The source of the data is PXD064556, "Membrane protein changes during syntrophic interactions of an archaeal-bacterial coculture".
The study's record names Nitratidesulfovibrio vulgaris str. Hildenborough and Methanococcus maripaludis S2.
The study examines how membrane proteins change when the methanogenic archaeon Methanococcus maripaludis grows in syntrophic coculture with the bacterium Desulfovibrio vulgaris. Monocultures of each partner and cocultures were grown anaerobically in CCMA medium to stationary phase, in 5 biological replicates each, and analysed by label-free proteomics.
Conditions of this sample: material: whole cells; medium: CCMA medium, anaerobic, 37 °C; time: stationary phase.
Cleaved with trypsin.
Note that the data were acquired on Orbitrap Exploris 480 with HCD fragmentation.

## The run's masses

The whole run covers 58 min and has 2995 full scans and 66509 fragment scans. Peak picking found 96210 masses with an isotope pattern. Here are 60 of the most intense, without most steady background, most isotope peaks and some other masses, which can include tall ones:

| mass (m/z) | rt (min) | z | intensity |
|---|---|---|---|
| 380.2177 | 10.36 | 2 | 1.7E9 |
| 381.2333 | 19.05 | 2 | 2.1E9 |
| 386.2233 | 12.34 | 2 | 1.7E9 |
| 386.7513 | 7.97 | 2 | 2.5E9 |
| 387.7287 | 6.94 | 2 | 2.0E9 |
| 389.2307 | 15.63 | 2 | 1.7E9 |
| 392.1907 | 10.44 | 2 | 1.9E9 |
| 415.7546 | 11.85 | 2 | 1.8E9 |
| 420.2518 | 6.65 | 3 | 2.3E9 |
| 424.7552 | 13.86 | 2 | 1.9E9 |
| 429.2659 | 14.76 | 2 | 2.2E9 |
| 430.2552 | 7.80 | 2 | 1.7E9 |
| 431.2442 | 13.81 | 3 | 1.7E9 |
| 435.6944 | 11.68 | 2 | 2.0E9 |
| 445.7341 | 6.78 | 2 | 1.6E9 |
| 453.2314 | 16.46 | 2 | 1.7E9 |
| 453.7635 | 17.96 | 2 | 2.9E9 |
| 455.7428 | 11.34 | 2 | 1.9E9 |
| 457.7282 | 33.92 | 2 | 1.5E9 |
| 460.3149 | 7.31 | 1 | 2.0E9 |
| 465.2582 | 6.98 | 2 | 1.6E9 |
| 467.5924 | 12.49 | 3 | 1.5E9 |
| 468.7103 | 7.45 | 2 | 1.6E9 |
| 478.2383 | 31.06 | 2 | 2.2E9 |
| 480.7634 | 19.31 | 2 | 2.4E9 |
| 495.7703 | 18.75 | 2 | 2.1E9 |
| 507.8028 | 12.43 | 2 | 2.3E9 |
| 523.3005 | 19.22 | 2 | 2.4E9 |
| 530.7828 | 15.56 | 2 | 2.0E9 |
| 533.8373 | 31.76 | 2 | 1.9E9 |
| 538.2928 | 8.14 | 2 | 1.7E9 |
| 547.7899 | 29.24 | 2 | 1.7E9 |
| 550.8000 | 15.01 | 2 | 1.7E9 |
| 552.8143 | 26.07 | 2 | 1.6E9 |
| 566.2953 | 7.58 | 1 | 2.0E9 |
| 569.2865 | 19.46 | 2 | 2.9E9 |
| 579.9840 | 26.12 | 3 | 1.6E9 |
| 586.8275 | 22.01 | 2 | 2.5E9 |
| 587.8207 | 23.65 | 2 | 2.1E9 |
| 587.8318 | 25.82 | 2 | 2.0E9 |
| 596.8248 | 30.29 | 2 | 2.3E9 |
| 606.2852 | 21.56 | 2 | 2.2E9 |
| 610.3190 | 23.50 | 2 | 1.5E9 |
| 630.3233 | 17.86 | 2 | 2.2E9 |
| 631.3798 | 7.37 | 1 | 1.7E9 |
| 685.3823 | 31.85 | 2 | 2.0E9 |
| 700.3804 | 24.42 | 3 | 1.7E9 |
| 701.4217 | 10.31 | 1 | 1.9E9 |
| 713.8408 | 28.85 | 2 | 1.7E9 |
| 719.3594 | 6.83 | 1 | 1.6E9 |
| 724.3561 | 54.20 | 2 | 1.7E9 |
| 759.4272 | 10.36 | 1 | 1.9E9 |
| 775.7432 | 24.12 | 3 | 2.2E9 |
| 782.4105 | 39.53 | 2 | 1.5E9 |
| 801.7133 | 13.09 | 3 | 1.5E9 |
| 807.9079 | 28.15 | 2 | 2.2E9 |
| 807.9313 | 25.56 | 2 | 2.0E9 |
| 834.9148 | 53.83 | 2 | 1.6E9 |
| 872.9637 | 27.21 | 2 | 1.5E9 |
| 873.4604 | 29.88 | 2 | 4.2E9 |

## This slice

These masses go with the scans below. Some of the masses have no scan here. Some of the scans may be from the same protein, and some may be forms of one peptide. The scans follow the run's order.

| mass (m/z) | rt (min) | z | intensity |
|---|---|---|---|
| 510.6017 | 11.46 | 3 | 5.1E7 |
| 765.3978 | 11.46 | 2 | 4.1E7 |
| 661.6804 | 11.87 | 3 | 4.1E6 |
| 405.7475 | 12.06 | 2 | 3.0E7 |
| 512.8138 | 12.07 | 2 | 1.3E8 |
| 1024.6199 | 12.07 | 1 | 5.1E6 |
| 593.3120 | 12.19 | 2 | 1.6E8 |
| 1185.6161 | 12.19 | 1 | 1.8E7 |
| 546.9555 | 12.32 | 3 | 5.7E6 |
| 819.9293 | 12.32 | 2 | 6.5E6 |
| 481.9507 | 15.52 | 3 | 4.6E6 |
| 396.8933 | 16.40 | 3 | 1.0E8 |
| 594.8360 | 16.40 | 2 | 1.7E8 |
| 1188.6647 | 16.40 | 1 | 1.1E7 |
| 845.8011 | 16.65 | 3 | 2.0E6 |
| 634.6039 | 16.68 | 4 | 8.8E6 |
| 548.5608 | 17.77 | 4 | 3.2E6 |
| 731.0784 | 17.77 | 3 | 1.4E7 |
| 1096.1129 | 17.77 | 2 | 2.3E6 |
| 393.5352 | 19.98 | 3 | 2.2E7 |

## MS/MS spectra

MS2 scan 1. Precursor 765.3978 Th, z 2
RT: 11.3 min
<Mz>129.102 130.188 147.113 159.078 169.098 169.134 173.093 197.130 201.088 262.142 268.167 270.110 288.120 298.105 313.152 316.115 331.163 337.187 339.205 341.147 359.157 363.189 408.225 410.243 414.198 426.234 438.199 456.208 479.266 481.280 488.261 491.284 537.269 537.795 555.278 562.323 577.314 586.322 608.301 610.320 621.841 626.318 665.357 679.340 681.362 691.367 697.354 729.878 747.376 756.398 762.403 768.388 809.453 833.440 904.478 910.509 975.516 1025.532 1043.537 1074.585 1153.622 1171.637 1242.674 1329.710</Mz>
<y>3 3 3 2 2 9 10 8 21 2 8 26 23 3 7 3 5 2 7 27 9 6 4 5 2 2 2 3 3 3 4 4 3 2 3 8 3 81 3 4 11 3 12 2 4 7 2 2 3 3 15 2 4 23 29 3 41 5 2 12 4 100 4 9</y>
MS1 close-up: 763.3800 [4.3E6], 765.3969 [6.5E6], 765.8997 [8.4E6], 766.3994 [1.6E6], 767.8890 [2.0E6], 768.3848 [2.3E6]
Peaks accounted for: 129.102 y_1-H2O, 147.113 y_1, 159.078 internal SA, 169.098 internal AP, 169.134 internal PV-CO, 173.093 a_2, 197.130 internal PV, 201.088 b_2, 262.142 y_2, 268.167 internal APV, 270.110 b_3-H2O, 288.120 b_3, 331.163 a_4, 339.205 internal APVA, 341.147 b_4-H2O, 359.157 b_4, 363.189 y_3, 410.243 internal PVAAA, 438.199 b_5-H2O, 456.208 b_5, 481.280 internal PVAAAA, 488.261 y_10++, 491.284 y_4, 537.269 b_6-H2O, 537.795 y_11++, 555.278 b_6, 562.323 y_5, 577.314 y_12-H2O++, 586.322 y_12++, 608.301 b_7-H2O, 621.841 y_13++, 626.318 b_7, 665.357 y_14++, 679.340 b_8-H2O, 691.367 y_6, 697.354 b_8, 729.878 y_15++, 756.398 prec-H2O++, 762.403 y_7, 768.388 b_9, 833.440 y_8, 904.478 y_9, 975.516 y_10, 1074.585 y_11, 1153.622 y_12-H2O, 1171.637 y_12, 1242.674 y_13, 1329.710 y_14
Match: AESAPVAAAAEAKTDK
Confidence in the match: 0.99

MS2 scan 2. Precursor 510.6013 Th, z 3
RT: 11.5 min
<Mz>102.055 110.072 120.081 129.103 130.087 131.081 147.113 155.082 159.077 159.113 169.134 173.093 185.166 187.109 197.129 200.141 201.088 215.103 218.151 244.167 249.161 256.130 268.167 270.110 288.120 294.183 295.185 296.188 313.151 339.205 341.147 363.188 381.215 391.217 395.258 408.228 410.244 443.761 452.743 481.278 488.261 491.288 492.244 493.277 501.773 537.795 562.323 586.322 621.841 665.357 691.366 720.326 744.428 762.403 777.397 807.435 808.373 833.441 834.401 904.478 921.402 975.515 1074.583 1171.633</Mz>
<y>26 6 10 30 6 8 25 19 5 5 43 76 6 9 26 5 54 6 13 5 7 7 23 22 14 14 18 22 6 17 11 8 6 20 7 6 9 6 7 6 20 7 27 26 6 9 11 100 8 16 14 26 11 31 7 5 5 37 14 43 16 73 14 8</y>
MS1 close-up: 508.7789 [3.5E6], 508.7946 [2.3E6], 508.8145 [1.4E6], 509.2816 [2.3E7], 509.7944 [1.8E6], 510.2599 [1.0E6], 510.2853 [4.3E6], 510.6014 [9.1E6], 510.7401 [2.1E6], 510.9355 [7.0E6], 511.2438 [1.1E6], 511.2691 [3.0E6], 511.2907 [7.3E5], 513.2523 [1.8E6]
Same neutral mass as scan 1, in a different charge state and at about the same time. The peaks in common include scan 1's y_10, y_10++, y_11, y_11++, y_12, y_12++, y_13++ and y_14++.
Peaks accounted for: 102.055 imm E, 129.103 y_1-H2O, 130.087 y_1-NH3, 131.081 internal SA-CO, 147.113 y_1, 159.077 internal SA, 169.134 internal PV-CO, 173.093 a_2, 197.129 internal PV, 200.141 internal AK, 201.088 b_2, 256.130 internal SAP, 268.167 internal APV, 270.110 b_3-H2O, 288.120 b_3, 339.205 internal APVA, 341.147 b_4-H2O, 363.188 y_3, 410.244 internal PVAAA, 452.743 y_9++, 481.278 internal PVAAAA, 488.261 y_10++, 491.288 y_4, 537.795 y_11++, 562.323 y_5, 586.322 y_12++, 621.841 y_13++, 665.357 y_14++, 691.366 y_6, 762.403 y_7, 833.441 y_8, 904.478 y_9, 975.515 y_10, 1074.583 y_11, 1171.633 y_12
Match: AESAPVAAAAEAKTDK
Confidence in the match: 0.99

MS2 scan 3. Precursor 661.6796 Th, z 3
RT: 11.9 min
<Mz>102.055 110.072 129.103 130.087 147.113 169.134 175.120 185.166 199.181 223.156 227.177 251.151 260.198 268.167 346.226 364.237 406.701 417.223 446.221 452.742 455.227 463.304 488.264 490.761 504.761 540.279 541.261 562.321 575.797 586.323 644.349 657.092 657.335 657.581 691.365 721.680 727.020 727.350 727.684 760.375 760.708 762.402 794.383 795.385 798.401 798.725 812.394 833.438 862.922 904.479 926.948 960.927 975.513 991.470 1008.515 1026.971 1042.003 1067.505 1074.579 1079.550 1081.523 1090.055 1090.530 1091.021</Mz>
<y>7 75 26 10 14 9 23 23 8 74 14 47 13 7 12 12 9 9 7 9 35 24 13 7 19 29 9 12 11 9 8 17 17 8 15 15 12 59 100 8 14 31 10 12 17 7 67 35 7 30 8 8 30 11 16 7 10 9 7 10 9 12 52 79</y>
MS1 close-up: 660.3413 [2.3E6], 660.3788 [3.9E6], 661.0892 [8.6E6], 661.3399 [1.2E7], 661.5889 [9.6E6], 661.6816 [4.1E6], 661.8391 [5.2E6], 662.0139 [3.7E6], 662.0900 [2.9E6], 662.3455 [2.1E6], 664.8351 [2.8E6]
Relative to scan 2, the neutral mass is about 453.23 Da heavier. The peaks in common include that scan's y_7, y_8, y_9, y_9++, y_10, y_10++, y_11 and y_12++.
Peaks accounted for: 102.055 a_1, 129.103 y_1-H2O, 130.087 y_1-NH3, 147.113 y_1, 268.167 internal APV, 406.701 b_8++, 417.223 y_8++, 446.221 b_9-H2O++, 452.742 y_9++, 455.227 b_9++, 488.264 y_10++, 504.761 b_10++, 540.279 b_11++, 562.321 y_5, 575.797 b_12++, 586.323 y_12++, 691.365 y_6, 762.402 y_7, 794.383 b_8-H2O, 812.394 b_8, 833.438 y_8, 904.479 y_9, 975.513 y_10, 1008.515 b_10, 1074.579 y_11, 1079.550 b_11
Match: EAPRAESAPVAAAAEAKTDK
Confidence in the match: 0.90

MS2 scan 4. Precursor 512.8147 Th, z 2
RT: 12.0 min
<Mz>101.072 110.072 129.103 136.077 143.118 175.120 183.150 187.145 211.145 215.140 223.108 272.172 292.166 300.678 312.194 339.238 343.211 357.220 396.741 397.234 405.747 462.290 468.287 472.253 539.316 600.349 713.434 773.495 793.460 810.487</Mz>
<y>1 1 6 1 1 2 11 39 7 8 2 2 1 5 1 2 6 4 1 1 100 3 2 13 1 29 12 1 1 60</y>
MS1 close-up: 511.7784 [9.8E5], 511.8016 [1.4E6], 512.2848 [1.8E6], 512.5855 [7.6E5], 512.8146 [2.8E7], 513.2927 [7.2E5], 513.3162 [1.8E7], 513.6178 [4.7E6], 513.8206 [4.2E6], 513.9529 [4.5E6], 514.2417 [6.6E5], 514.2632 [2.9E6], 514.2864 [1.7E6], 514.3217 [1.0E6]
Peaks accounted for: 175.120 y_1, 183.150 internal LP-CO, 187.145 a_2, 211.145 internal LP, 215.140 b_2, 272.172 y_2, 292.166 y_5-NH3++, 300.678 y_5++, 312.194 b_3, 339.238 internal PLK, 343.211 y_3, 357.220 y_6++, 396.741 y_7-H2O++, 397.234 y_7-NH3++, 405.747 y_7++, 462.290 y_8++, 468.287 internal PLKE, 472.253 y_4, 600.349 y_5, 713.434 y_6, 793.460 y_7-NH3, 810.487 y_7
Match: TLPLKEAPR
Confidence in the match: 0.99

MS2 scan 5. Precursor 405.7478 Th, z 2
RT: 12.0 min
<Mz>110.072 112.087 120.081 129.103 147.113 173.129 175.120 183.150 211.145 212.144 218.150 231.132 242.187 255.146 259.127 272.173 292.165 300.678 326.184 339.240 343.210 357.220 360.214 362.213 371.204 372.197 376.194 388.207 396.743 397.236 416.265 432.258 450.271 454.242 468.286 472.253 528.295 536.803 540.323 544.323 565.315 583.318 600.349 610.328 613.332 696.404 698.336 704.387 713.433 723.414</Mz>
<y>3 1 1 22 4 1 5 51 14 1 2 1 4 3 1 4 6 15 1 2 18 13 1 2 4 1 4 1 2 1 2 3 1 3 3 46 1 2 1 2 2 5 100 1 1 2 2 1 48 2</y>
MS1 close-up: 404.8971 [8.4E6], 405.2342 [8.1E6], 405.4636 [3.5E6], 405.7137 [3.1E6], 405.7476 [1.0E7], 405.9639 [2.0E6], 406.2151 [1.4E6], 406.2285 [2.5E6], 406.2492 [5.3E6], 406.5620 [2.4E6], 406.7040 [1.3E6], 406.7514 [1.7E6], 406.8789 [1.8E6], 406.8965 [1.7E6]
Compared with scan 4, the neutral mass is about 214.13 Da lighter. The two peak together, so the shorter may have broken off the longer in the ion source. The peaks in common include that scan's y_1, y_2, y_3, y_4, y_5, y_5++, y_6 and y_6++.
Peaks accounted for: 112.087 imm R-NH3, 175.120 y_1, 183.150 a_2, 211.145 b_2, 242.187 internal LK, 255.146 y_2-NH3, 272.173 y_2, 292.165 y_5-NH3++, 300.678 y_5++, 326.184 y_3-NH3, 339.240 b_3, 343.210 y_3, 357.220 y_6++, 396.743 prec-H2O++, 397.236 prec-NH3++, 450.271 b_4-H2O, 454.242 y_4-H2O, 468.286 b_4, 472.253 y_4, 583.318 y_5-NH3, 600.349 y_5, 696.404 y_6-NH3, 713.433 y_6
Match: PLKEAPR
Confidence in the match: 0.99

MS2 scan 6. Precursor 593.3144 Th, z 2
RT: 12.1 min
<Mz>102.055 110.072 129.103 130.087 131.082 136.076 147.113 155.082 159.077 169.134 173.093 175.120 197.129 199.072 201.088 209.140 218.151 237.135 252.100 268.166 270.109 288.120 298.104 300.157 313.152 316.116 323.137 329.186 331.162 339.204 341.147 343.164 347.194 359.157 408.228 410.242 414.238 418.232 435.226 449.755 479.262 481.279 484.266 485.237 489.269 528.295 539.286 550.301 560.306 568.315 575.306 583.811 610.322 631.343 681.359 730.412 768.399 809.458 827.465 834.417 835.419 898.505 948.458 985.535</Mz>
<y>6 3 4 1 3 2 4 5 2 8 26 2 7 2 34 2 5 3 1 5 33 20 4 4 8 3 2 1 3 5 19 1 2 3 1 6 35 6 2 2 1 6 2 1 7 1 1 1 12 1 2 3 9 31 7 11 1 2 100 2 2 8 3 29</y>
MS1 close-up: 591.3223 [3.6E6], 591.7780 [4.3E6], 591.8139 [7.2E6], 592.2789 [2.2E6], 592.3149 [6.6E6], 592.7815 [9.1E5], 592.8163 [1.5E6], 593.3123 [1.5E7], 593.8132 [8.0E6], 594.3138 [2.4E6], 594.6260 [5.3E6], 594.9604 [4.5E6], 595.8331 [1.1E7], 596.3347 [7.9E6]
Against scan 1, this peptide measures about 344.17 Da lighter. Shared peaks include scan 1's b_2, b_3, b_4, b_9 and y_1. Moved by the same mass: that scan's y_5 to 218.151 (y_2 here), y_6 to 347.194 (y_3 here), y_7 to 418.232 (y_4 here), y_8 to 489.269 (y_5 here), y_9 to 560.306 (y_6 here).
Peaks accounted for: 102.055 imm E, 129.103 y_1-H2O, 130.087 y_1-NH3, 131.082 internal SA-CO, 147.113 y_1, 159.077 internal SA, 169.134 internal PV-CO, 173.093 a_2, 197.129 internal PV, 201.088 b_2, 218.151 y_2, 268.166 internal APV, 270.109 b_3-H2O, 288.120 b_3, 329.186 y_3-H2O, 331.162 a_4, 339.204 internal APVA, 341.147 b_4-H2O, 343.164 internal AAAE, 347.194 y_3, 359.157 b_4, 410.242 internal PVAAA, 414.238 y_9++, 418.232 y_4, 449.755 y_10++, 481.279 internal PVAAAA, 484.266 y_11-H2O++, 489.269 y_5, 560.306 y_6, 631.343 y_7, 730.412 y_8, 768.399 b_9, 809.458 y_9-H2O, 827.465 y_9, 898.505 y_10, 985.535 y_11
Match: AESAPVAAAAEAK
Confidence in the match: 0.99

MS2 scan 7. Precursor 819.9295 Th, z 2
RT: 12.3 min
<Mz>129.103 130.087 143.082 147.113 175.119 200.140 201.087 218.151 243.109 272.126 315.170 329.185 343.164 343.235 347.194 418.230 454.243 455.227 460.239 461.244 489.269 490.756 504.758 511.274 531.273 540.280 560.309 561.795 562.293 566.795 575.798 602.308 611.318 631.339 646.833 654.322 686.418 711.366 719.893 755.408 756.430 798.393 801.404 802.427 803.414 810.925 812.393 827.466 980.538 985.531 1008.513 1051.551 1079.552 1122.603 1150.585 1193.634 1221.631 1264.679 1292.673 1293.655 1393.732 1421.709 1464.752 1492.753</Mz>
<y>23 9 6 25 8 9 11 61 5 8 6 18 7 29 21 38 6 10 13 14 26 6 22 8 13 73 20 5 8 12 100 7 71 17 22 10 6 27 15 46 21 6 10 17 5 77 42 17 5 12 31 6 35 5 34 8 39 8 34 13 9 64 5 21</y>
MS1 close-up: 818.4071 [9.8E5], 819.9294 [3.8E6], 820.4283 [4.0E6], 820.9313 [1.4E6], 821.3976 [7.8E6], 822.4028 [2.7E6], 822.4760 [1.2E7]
Relative to scan 3, this peptide measures about 344.17 Da lighter. Shared peaks include that scan's b_8, b_9++, b_10, b_10++, b_11, b_11++, b_12++ and y_1. Shifted by that mass: scan 3's y_5 to 218.151 (y_2 here), y_6 to 347.194 (y_3 here), y_7 to 418.230 (y_4 here), y_8 to 489.269 (y_5 here), y_9 to 560.309 (y_6 here).
Peaks accounted for: 129.103 y_1-H2O, 130.087 y_1-NH3, 143.082 internal AA, 147.113 y_1, 200.140 y_2-H2O, 201.087 b_2, 218.151 y_2, 272.126 internal AAE, 329.185 y_3-H2O, 343.164 internal AAAE, 347.194 y_3, 418.230 y_4, 454.243 b_4, 455.227 b_9++, 489.269 y_5, 504.758 b_10++, 531.273 b_11-H2O++, 540.280 b_11++, 560.309 y_6, 566.795 b_12-H2O++, 575.798 b_12++, 602.308 b_13-H2O++, 611.318 b_13++, 631.339 y_7, 646.833 b_14++, 654.322 b_6, 719.893 y_15++, 755.408 y_16++, 810.925 prec-H2O++, 812.393 b_8, 827.466 y_9, 985.531 y_11, 1008.513 b_10, 1051.551 a_11, 1079.552 b_11, 1150.585 b_12, 1193.634 a_13, 1221.631 b_13, 1292.673 b_14, 1421.709 b_15, 1464.752 a_16, 1492.753 b_16
Match: EAPRAESAPVAAAAEAK
Confidence in the match: 0.99

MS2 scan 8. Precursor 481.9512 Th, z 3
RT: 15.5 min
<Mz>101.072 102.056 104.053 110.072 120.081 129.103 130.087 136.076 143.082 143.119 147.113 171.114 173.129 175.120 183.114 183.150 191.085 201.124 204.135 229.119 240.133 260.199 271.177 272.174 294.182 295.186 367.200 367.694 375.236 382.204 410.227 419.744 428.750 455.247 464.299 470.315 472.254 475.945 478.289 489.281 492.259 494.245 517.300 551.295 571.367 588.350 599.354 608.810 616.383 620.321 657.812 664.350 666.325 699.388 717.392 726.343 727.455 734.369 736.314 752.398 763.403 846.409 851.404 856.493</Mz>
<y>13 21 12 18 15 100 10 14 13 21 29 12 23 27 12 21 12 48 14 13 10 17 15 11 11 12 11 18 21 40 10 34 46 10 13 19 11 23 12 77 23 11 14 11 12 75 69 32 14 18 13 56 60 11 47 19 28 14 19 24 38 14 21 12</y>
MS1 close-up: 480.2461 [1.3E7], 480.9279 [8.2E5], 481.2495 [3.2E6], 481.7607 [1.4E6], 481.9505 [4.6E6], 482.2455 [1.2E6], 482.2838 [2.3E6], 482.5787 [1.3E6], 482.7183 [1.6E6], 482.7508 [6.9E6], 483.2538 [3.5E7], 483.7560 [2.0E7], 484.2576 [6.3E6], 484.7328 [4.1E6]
Peaks accounted for: 102.056 imm E, 120.081 b_2-NH3++, 175.120 y_1, 271.177 y_2-NH3, 375.236 y_3, 419.744 b_7-H2O++, 428.750 b_7++, 470.315 b_4, 472.254 y_4-NH3, 475.945 prec-H2O+++, 478.289 b_8++, 489.281 y_4, 588.350 y_5, 599.354 b_5, 699.388 y_6-H2O, 717.392 y_6, 727.455 b_6, 856.493 b_7
Match: VRTLEKEVNSLR
Confidence in the match: 0.99

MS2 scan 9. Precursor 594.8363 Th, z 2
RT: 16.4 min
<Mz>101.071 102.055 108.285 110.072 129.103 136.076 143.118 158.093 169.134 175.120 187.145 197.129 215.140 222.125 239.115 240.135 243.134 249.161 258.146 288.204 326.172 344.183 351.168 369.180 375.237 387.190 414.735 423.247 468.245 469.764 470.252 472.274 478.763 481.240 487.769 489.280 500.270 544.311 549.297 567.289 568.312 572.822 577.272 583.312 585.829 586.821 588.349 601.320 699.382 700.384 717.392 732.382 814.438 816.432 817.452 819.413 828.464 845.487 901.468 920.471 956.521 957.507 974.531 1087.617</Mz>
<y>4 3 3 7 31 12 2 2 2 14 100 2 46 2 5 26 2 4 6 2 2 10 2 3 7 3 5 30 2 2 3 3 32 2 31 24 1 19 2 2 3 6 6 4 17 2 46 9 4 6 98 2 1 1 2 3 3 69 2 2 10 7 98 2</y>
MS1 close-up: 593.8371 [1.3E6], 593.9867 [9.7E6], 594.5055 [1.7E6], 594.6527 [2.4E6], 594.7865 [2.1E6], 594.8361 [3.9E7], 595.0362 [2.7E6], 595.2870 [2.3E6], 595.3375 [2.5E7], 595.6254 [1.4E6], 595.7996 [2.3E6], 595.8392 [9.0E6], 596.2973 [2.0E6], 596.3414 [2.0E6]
Relative to scan 8, this peptide measures about 255.17 Da lighter. The peaks in common include scan 8's y_1, y_3, y_4, y_5 and y_6. Moved by the same mass: scan 8's b_4 to 215.140 (b_2 here), b_5 to 344.183 (b_3 here), b_6 to 472.274 (b_4 here), b_7 to 601.320 (b_5 here).
Peaks accounted for: 102.055 imm E, 158.093 y_1-NH3, 175.120 y_1, 187.145 a_2, 197.129 b_2-H2O, 215.140 b_2, 240.135 internal EK-H2O, 243.134 internal LE, 258.146 internal EK, 288.204 y_2, 326.172 b_3-H2O, 344.183 b_3, 369.180 internal EKE-H2O, 375.237 y_3, 387.190 internal EKE, 414.735 y_7-NH3++, 423.247 y_7++, 472.274 b_4, 478.763 y_8-H2O++, 487.769 y_8++, 489.280 y_4, 500.270 internal LEKE, 544.311 y_9++, 583.312 b_5-H2O, 585.829 prec-H2O++, 588.349 y_5, 601.320 b_5, 699.382 y_6-H2O, 700.384 b_6, 717.392 y_6, 814.438 b_7, 828.464 y_7-NH3, 845.487 y_7, 901.468 b_8, 956.521 y_8-H2O, 957.507 y_8-NH3, 974.531 y_8, 1087.617 y_9
Match: TLEKEVNSLR
Confidence in the match: 0.99

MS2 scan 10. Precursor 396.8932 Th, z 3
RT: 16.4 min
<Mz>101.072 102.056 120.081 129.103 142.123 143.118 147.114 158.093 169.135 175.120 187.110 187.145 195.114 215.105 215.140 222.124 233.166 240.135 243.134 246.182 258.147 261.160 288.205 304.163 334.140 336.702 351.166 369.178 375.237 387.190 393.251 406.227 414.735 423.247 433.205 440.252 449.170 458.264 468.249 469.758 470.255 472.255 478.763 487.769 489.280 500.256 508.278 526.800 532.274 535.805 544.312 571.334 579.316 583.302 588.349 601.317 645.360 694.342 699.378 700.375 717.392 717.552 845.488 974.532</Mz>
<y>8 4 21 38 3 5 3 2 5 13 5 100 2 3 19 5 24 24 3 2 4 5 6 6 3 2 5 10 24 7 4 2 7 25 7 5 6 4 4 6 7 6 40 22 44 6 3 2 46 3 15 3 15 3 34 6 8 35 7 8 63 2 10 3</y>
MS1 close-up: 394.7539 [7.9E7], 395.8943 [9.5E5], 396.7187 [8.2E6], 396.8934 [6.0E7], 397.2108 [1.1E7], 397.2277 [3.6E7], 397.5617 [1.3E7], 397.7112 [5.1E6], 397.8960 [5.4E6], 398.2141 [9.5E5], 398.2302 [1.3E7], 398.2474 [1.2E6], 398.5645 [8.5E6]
Same neutral mass as scan 9, at another charge and at about the same time. Recurring here: that scan's y_4, y_5, y_6, y_7, y_7++, y_8, y_8++ and y_9++.
Peaks accounted for: 102.056 imm E, 158.093 y_1-NH3, 175.120 y_1, 187.145 a_2, 215.140 b_2, 240.135 internal EK-H2O, 243.134 internal LE, 258.147 internal EK, 288.205 y_2, 369.178 internal EKE-H2O, 375.237 y_3, 387.190 internal EKE, 414.735 y_7-NH3++, 423.247 y_7++, 472.255 y_4-NH3, 478.763 y_8-H2O++, 487.769 y_8++, 489.280 y_4, 544.312 y_9++, 588.349 y_5, 601.317 b_5, 699.378 y_6-H2O, 717.392 y_6, 845.488 y_7, 974.532 y_8
Match: TLEKEVNSLR
Confidence in the match: 0.99
Likely interfering peptide: VDADFVK (2+), giving 147.114 y_1, 215.105 b_2, 246.182 y_2, 393.251 y_3, 508.278 y_4, 579.316 y_5, 694.342 y_6

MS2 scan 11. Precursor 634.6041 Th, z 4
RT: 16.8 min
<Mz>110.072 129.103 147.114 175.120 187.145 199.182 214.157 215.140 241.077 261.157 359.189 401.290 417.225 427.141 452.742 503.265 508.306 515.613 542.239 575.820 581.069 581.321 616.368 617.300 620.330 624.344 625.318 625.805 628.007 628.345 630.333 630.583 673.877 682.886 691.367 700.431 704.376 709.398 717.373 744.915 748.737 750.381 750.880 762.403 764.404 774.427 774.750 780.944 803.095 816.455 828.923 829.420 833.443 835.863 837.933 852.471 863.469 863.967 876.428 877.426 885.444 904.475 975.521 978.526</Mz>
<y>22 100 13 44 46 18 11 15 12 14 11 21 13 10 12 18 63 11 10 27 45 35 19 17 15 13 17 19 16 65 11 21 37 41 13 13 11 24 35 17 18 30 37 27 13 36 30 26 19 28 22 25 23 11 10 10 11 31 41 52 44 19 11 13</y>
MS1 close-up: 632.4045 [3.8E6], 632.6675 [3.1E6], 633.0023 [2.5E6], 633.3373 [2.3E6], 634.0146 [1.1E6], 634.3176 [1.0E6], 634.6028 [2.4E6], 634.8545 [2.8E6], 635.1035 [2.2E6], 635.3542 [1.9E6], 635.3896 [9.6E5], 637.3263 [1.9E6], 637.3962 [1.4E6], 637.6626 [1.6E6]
Against scan 3, this peptide measures about 552.37 Da heavier. Recurring here: scan 3's y_1, y_6, y_7, y_8, y_8++, y_9, y_9++ and y_10. Moved by the same mass, divided by the ion's charge: scan 3's b_8++ to 682.886 (b_13++ here), b_10++ to 780.944 (b_15++ here), b_11++ to 816.455 (b_16++ here).
Peaks accounted for: 129.103 y_1-H2O, 147.114 y_1, 187.145 a_2, 215.140 b_2, 417.225 y_8++, 452.742 y_9++, 581.069 y_23++++, 581.321 y_23++++ M+1, 673.877 b_13-H2O++, 682.886 b_13++, 691.367 y_6, 704.376 y_21+++, 762.403 y_7, 774.427 y_23+++, 780.944 b_15++, 816.455 b_16++, 833.443 y_8, 904.475 y_9, 975.521 y_10, 978.526 b_20-H2O++
Match: TLPLKEAPRAESAPVAAAAEAKTDK
Confidence in the match: 0.90

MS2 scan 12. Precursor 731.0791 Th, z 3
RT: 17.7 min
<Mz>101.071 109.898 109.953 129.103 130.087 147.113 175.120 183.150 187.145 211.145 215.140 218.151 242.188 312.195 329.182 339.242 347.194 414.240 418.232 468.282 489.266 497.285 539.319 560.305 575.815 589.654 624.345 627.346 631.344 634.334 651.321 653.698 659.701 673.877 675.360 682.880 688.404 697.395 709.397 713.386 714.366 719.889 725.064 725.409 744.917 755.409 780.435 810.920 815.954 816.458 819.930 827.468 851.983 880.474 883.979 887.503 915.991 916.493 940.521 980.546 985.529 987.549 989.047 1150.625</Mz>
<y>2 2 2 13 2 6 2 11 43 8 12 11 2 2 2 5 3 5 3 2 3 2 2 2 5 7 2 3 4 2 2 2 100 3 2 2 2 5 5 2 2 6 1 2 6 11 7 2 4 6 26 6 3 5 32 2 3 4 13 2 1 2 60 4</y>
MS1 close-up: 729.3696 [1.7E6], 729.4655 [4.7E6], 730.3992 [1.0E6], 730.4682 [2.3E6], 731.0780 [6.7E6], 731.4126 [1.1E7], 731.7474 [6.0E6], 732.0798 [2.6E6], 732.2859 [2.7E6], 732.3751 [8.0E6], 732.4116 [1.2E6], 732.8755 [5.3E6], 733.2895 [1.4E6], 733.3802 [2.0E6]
Relative to scan 11, the neutral mass is about 344.17 Da lighter. Recurring here: that scan's b_2, b_13++, b_16++ and y_1. Shifted by that mass: that scan's y_6 to 347.194 (y_3 here), y_7 to 418.232 (y_4 here), y_8 to 489.266 (y_5 here), y_9 to 560.305 (y_6 here), y_10 to 631.344 (y_7 here).
Peaks accounted for: 129.103 y_1-H2O, 130.087 y_1-NH3, 147.113 y_1, 183.150 internal LP-CO, 187.145 a_2, 211.145 internal LP, 215.140 b_2, 218.151 y_2, 242.188 internal LK, 312.195 b_3, 329.182 y_3-H2O, 339.242 internal PLK, 347.194 y_3, 414.240 y_9++, 418.232 y_4, 468.282 internal PLKE, 489.266 y_5, 539.319 internal PLKEA, 560.305 y_6, 627.346 y_19+++, 631.344 y_7, 659.701 y_20+++, 673.877 b_13-H2O++, 682.880 b_13++, 697.395 y_21+++, 713.386 y_8-NH3, 719.889 y_15++, 725.409 prec-NH3+++, 755.409 y_16++, 810.920 y_17-H2O++, 816.458 b_16++, 819.930 y_17++, 827.468 y_9, 851.983 b_17++, 883.979 y_18++, 887.503 b_18++, 940.521 y_19++, 985.529 y_11, 987.549 b_20++, 989.047 y_20++
Match: TLPLKEAPRAESAPVAAAAEAK
Confidence in the match: 0.99

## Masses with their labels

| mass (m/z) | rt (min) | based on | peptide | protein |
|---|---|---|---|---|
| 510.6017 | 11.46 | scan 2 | AESAPVAAAAEAKTDK | Lipopolysaccharide assembly protein A domain-containing protein (Q72BI5) |
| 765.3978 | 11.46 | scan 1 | AESAPVAAAAEAKTDK | Lipopolysaccharide assembly protein A domain-containing protein (Q72BI5) |
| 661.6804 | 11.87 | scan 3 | EAPRAESAPVAAAAEAKTDK | Lipopolysaccharide assembly protein A domain-containing protein (Q72BI5) |
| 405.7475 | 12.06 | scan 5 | PLKEAPR | Lipopolysaccharide assembly protein A domain-containing protein (Q72BI5) |
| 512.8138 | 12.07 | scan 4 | TLPLKEAPR | Lipopolysaccharide assembly protein A domain-containing protein (Q72BI5) |
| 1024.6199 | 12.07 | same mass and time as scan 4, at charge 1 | TLPLKEAPR | Lipopolysaccharide assembly protein A domain-containing protein (Q72BI5) |
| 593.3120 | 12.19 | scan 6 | AESAPVAAAAEAK | Lipopolysaccharide assembly protein A domain-containing protein (Q72BI5) |
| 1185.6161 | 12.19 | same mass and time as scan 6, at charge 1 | AESAPVAAAAEAK | Lipopolysaccharide assembly protein A domain-containing protein (Q72BI5) |
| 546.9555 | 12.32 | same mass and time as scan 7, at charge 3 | EAPRAESAPVAAAAEAK | Lipopolysaccharide assembly protein A domain-containing protein (Q72BI5) |
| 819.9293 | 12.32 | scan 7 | EAPRAESAPVAAAAEAK | Lipopolysaccharide assembly protein A domain-containing protein (Q72BI5) |
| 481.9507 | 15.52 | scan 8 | VRTLEKEVNSLR | Lipopolysaccharide assembly protein A domain-containing protein (Q72BI5) |
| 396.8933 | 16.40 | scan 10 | TLEKEVNSLR | Lipopolysaccharide assembly protein A domain-containing protein (Q72BI5) |
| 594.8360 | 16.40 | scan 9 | TLEKEVNSLR | Lipopolysaccharide assembly protein A domain-containing protein (Q72BI5) |
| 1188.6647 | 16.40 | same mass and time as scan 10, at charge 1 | TLEKEVNSLR | Lipopolysaccharide assembly protein A domain-containing protein (Q72BI5) |
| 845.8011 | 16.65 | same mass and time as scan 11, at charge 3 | TLPLKEAPRAESAPVAAAAEAKTDK | Lipopolysaccharide assembly protein A domain-containing protein (Q72BI5) |
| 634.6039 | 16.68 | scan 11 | TLPLKEAPRAESAPVAAAAEAKTDK | Lipopolysaccharide assembly protein A domain-containing protein (Q72BI5) |
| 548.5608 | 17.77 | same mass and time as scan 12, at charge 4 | TLPLKEAPRAESAPVAAAAEAK | Lipopolysaccharide assembly protein A domain-containing protein (Q72BI5) |
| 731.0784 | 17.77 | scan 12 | TLPLKEAPRAESAPVAAAAEAK | Lipopolysaccharide assembly protein A domain-containing protein (Q72BI5) |
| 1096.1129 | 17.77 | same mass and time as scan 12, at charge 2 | TLPLKEAPRAESAPVAAAAEAK | Lipopolysaccharide assembly protein A domain-containing protein (Q72BI5) |
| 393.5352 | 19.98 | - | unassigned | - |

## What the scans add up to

- Scans 1, 2, 3, 4, 5, 6, 7, 8, 9, 10, 11 and 12: 10 peptides of Lipopolysaccharide assembly protein A domain-containing protein (DVU_1651, Q72BI5, Nitratidesulfovibrio vulgaris). These scans cover residues 87-123 of its 123 residues.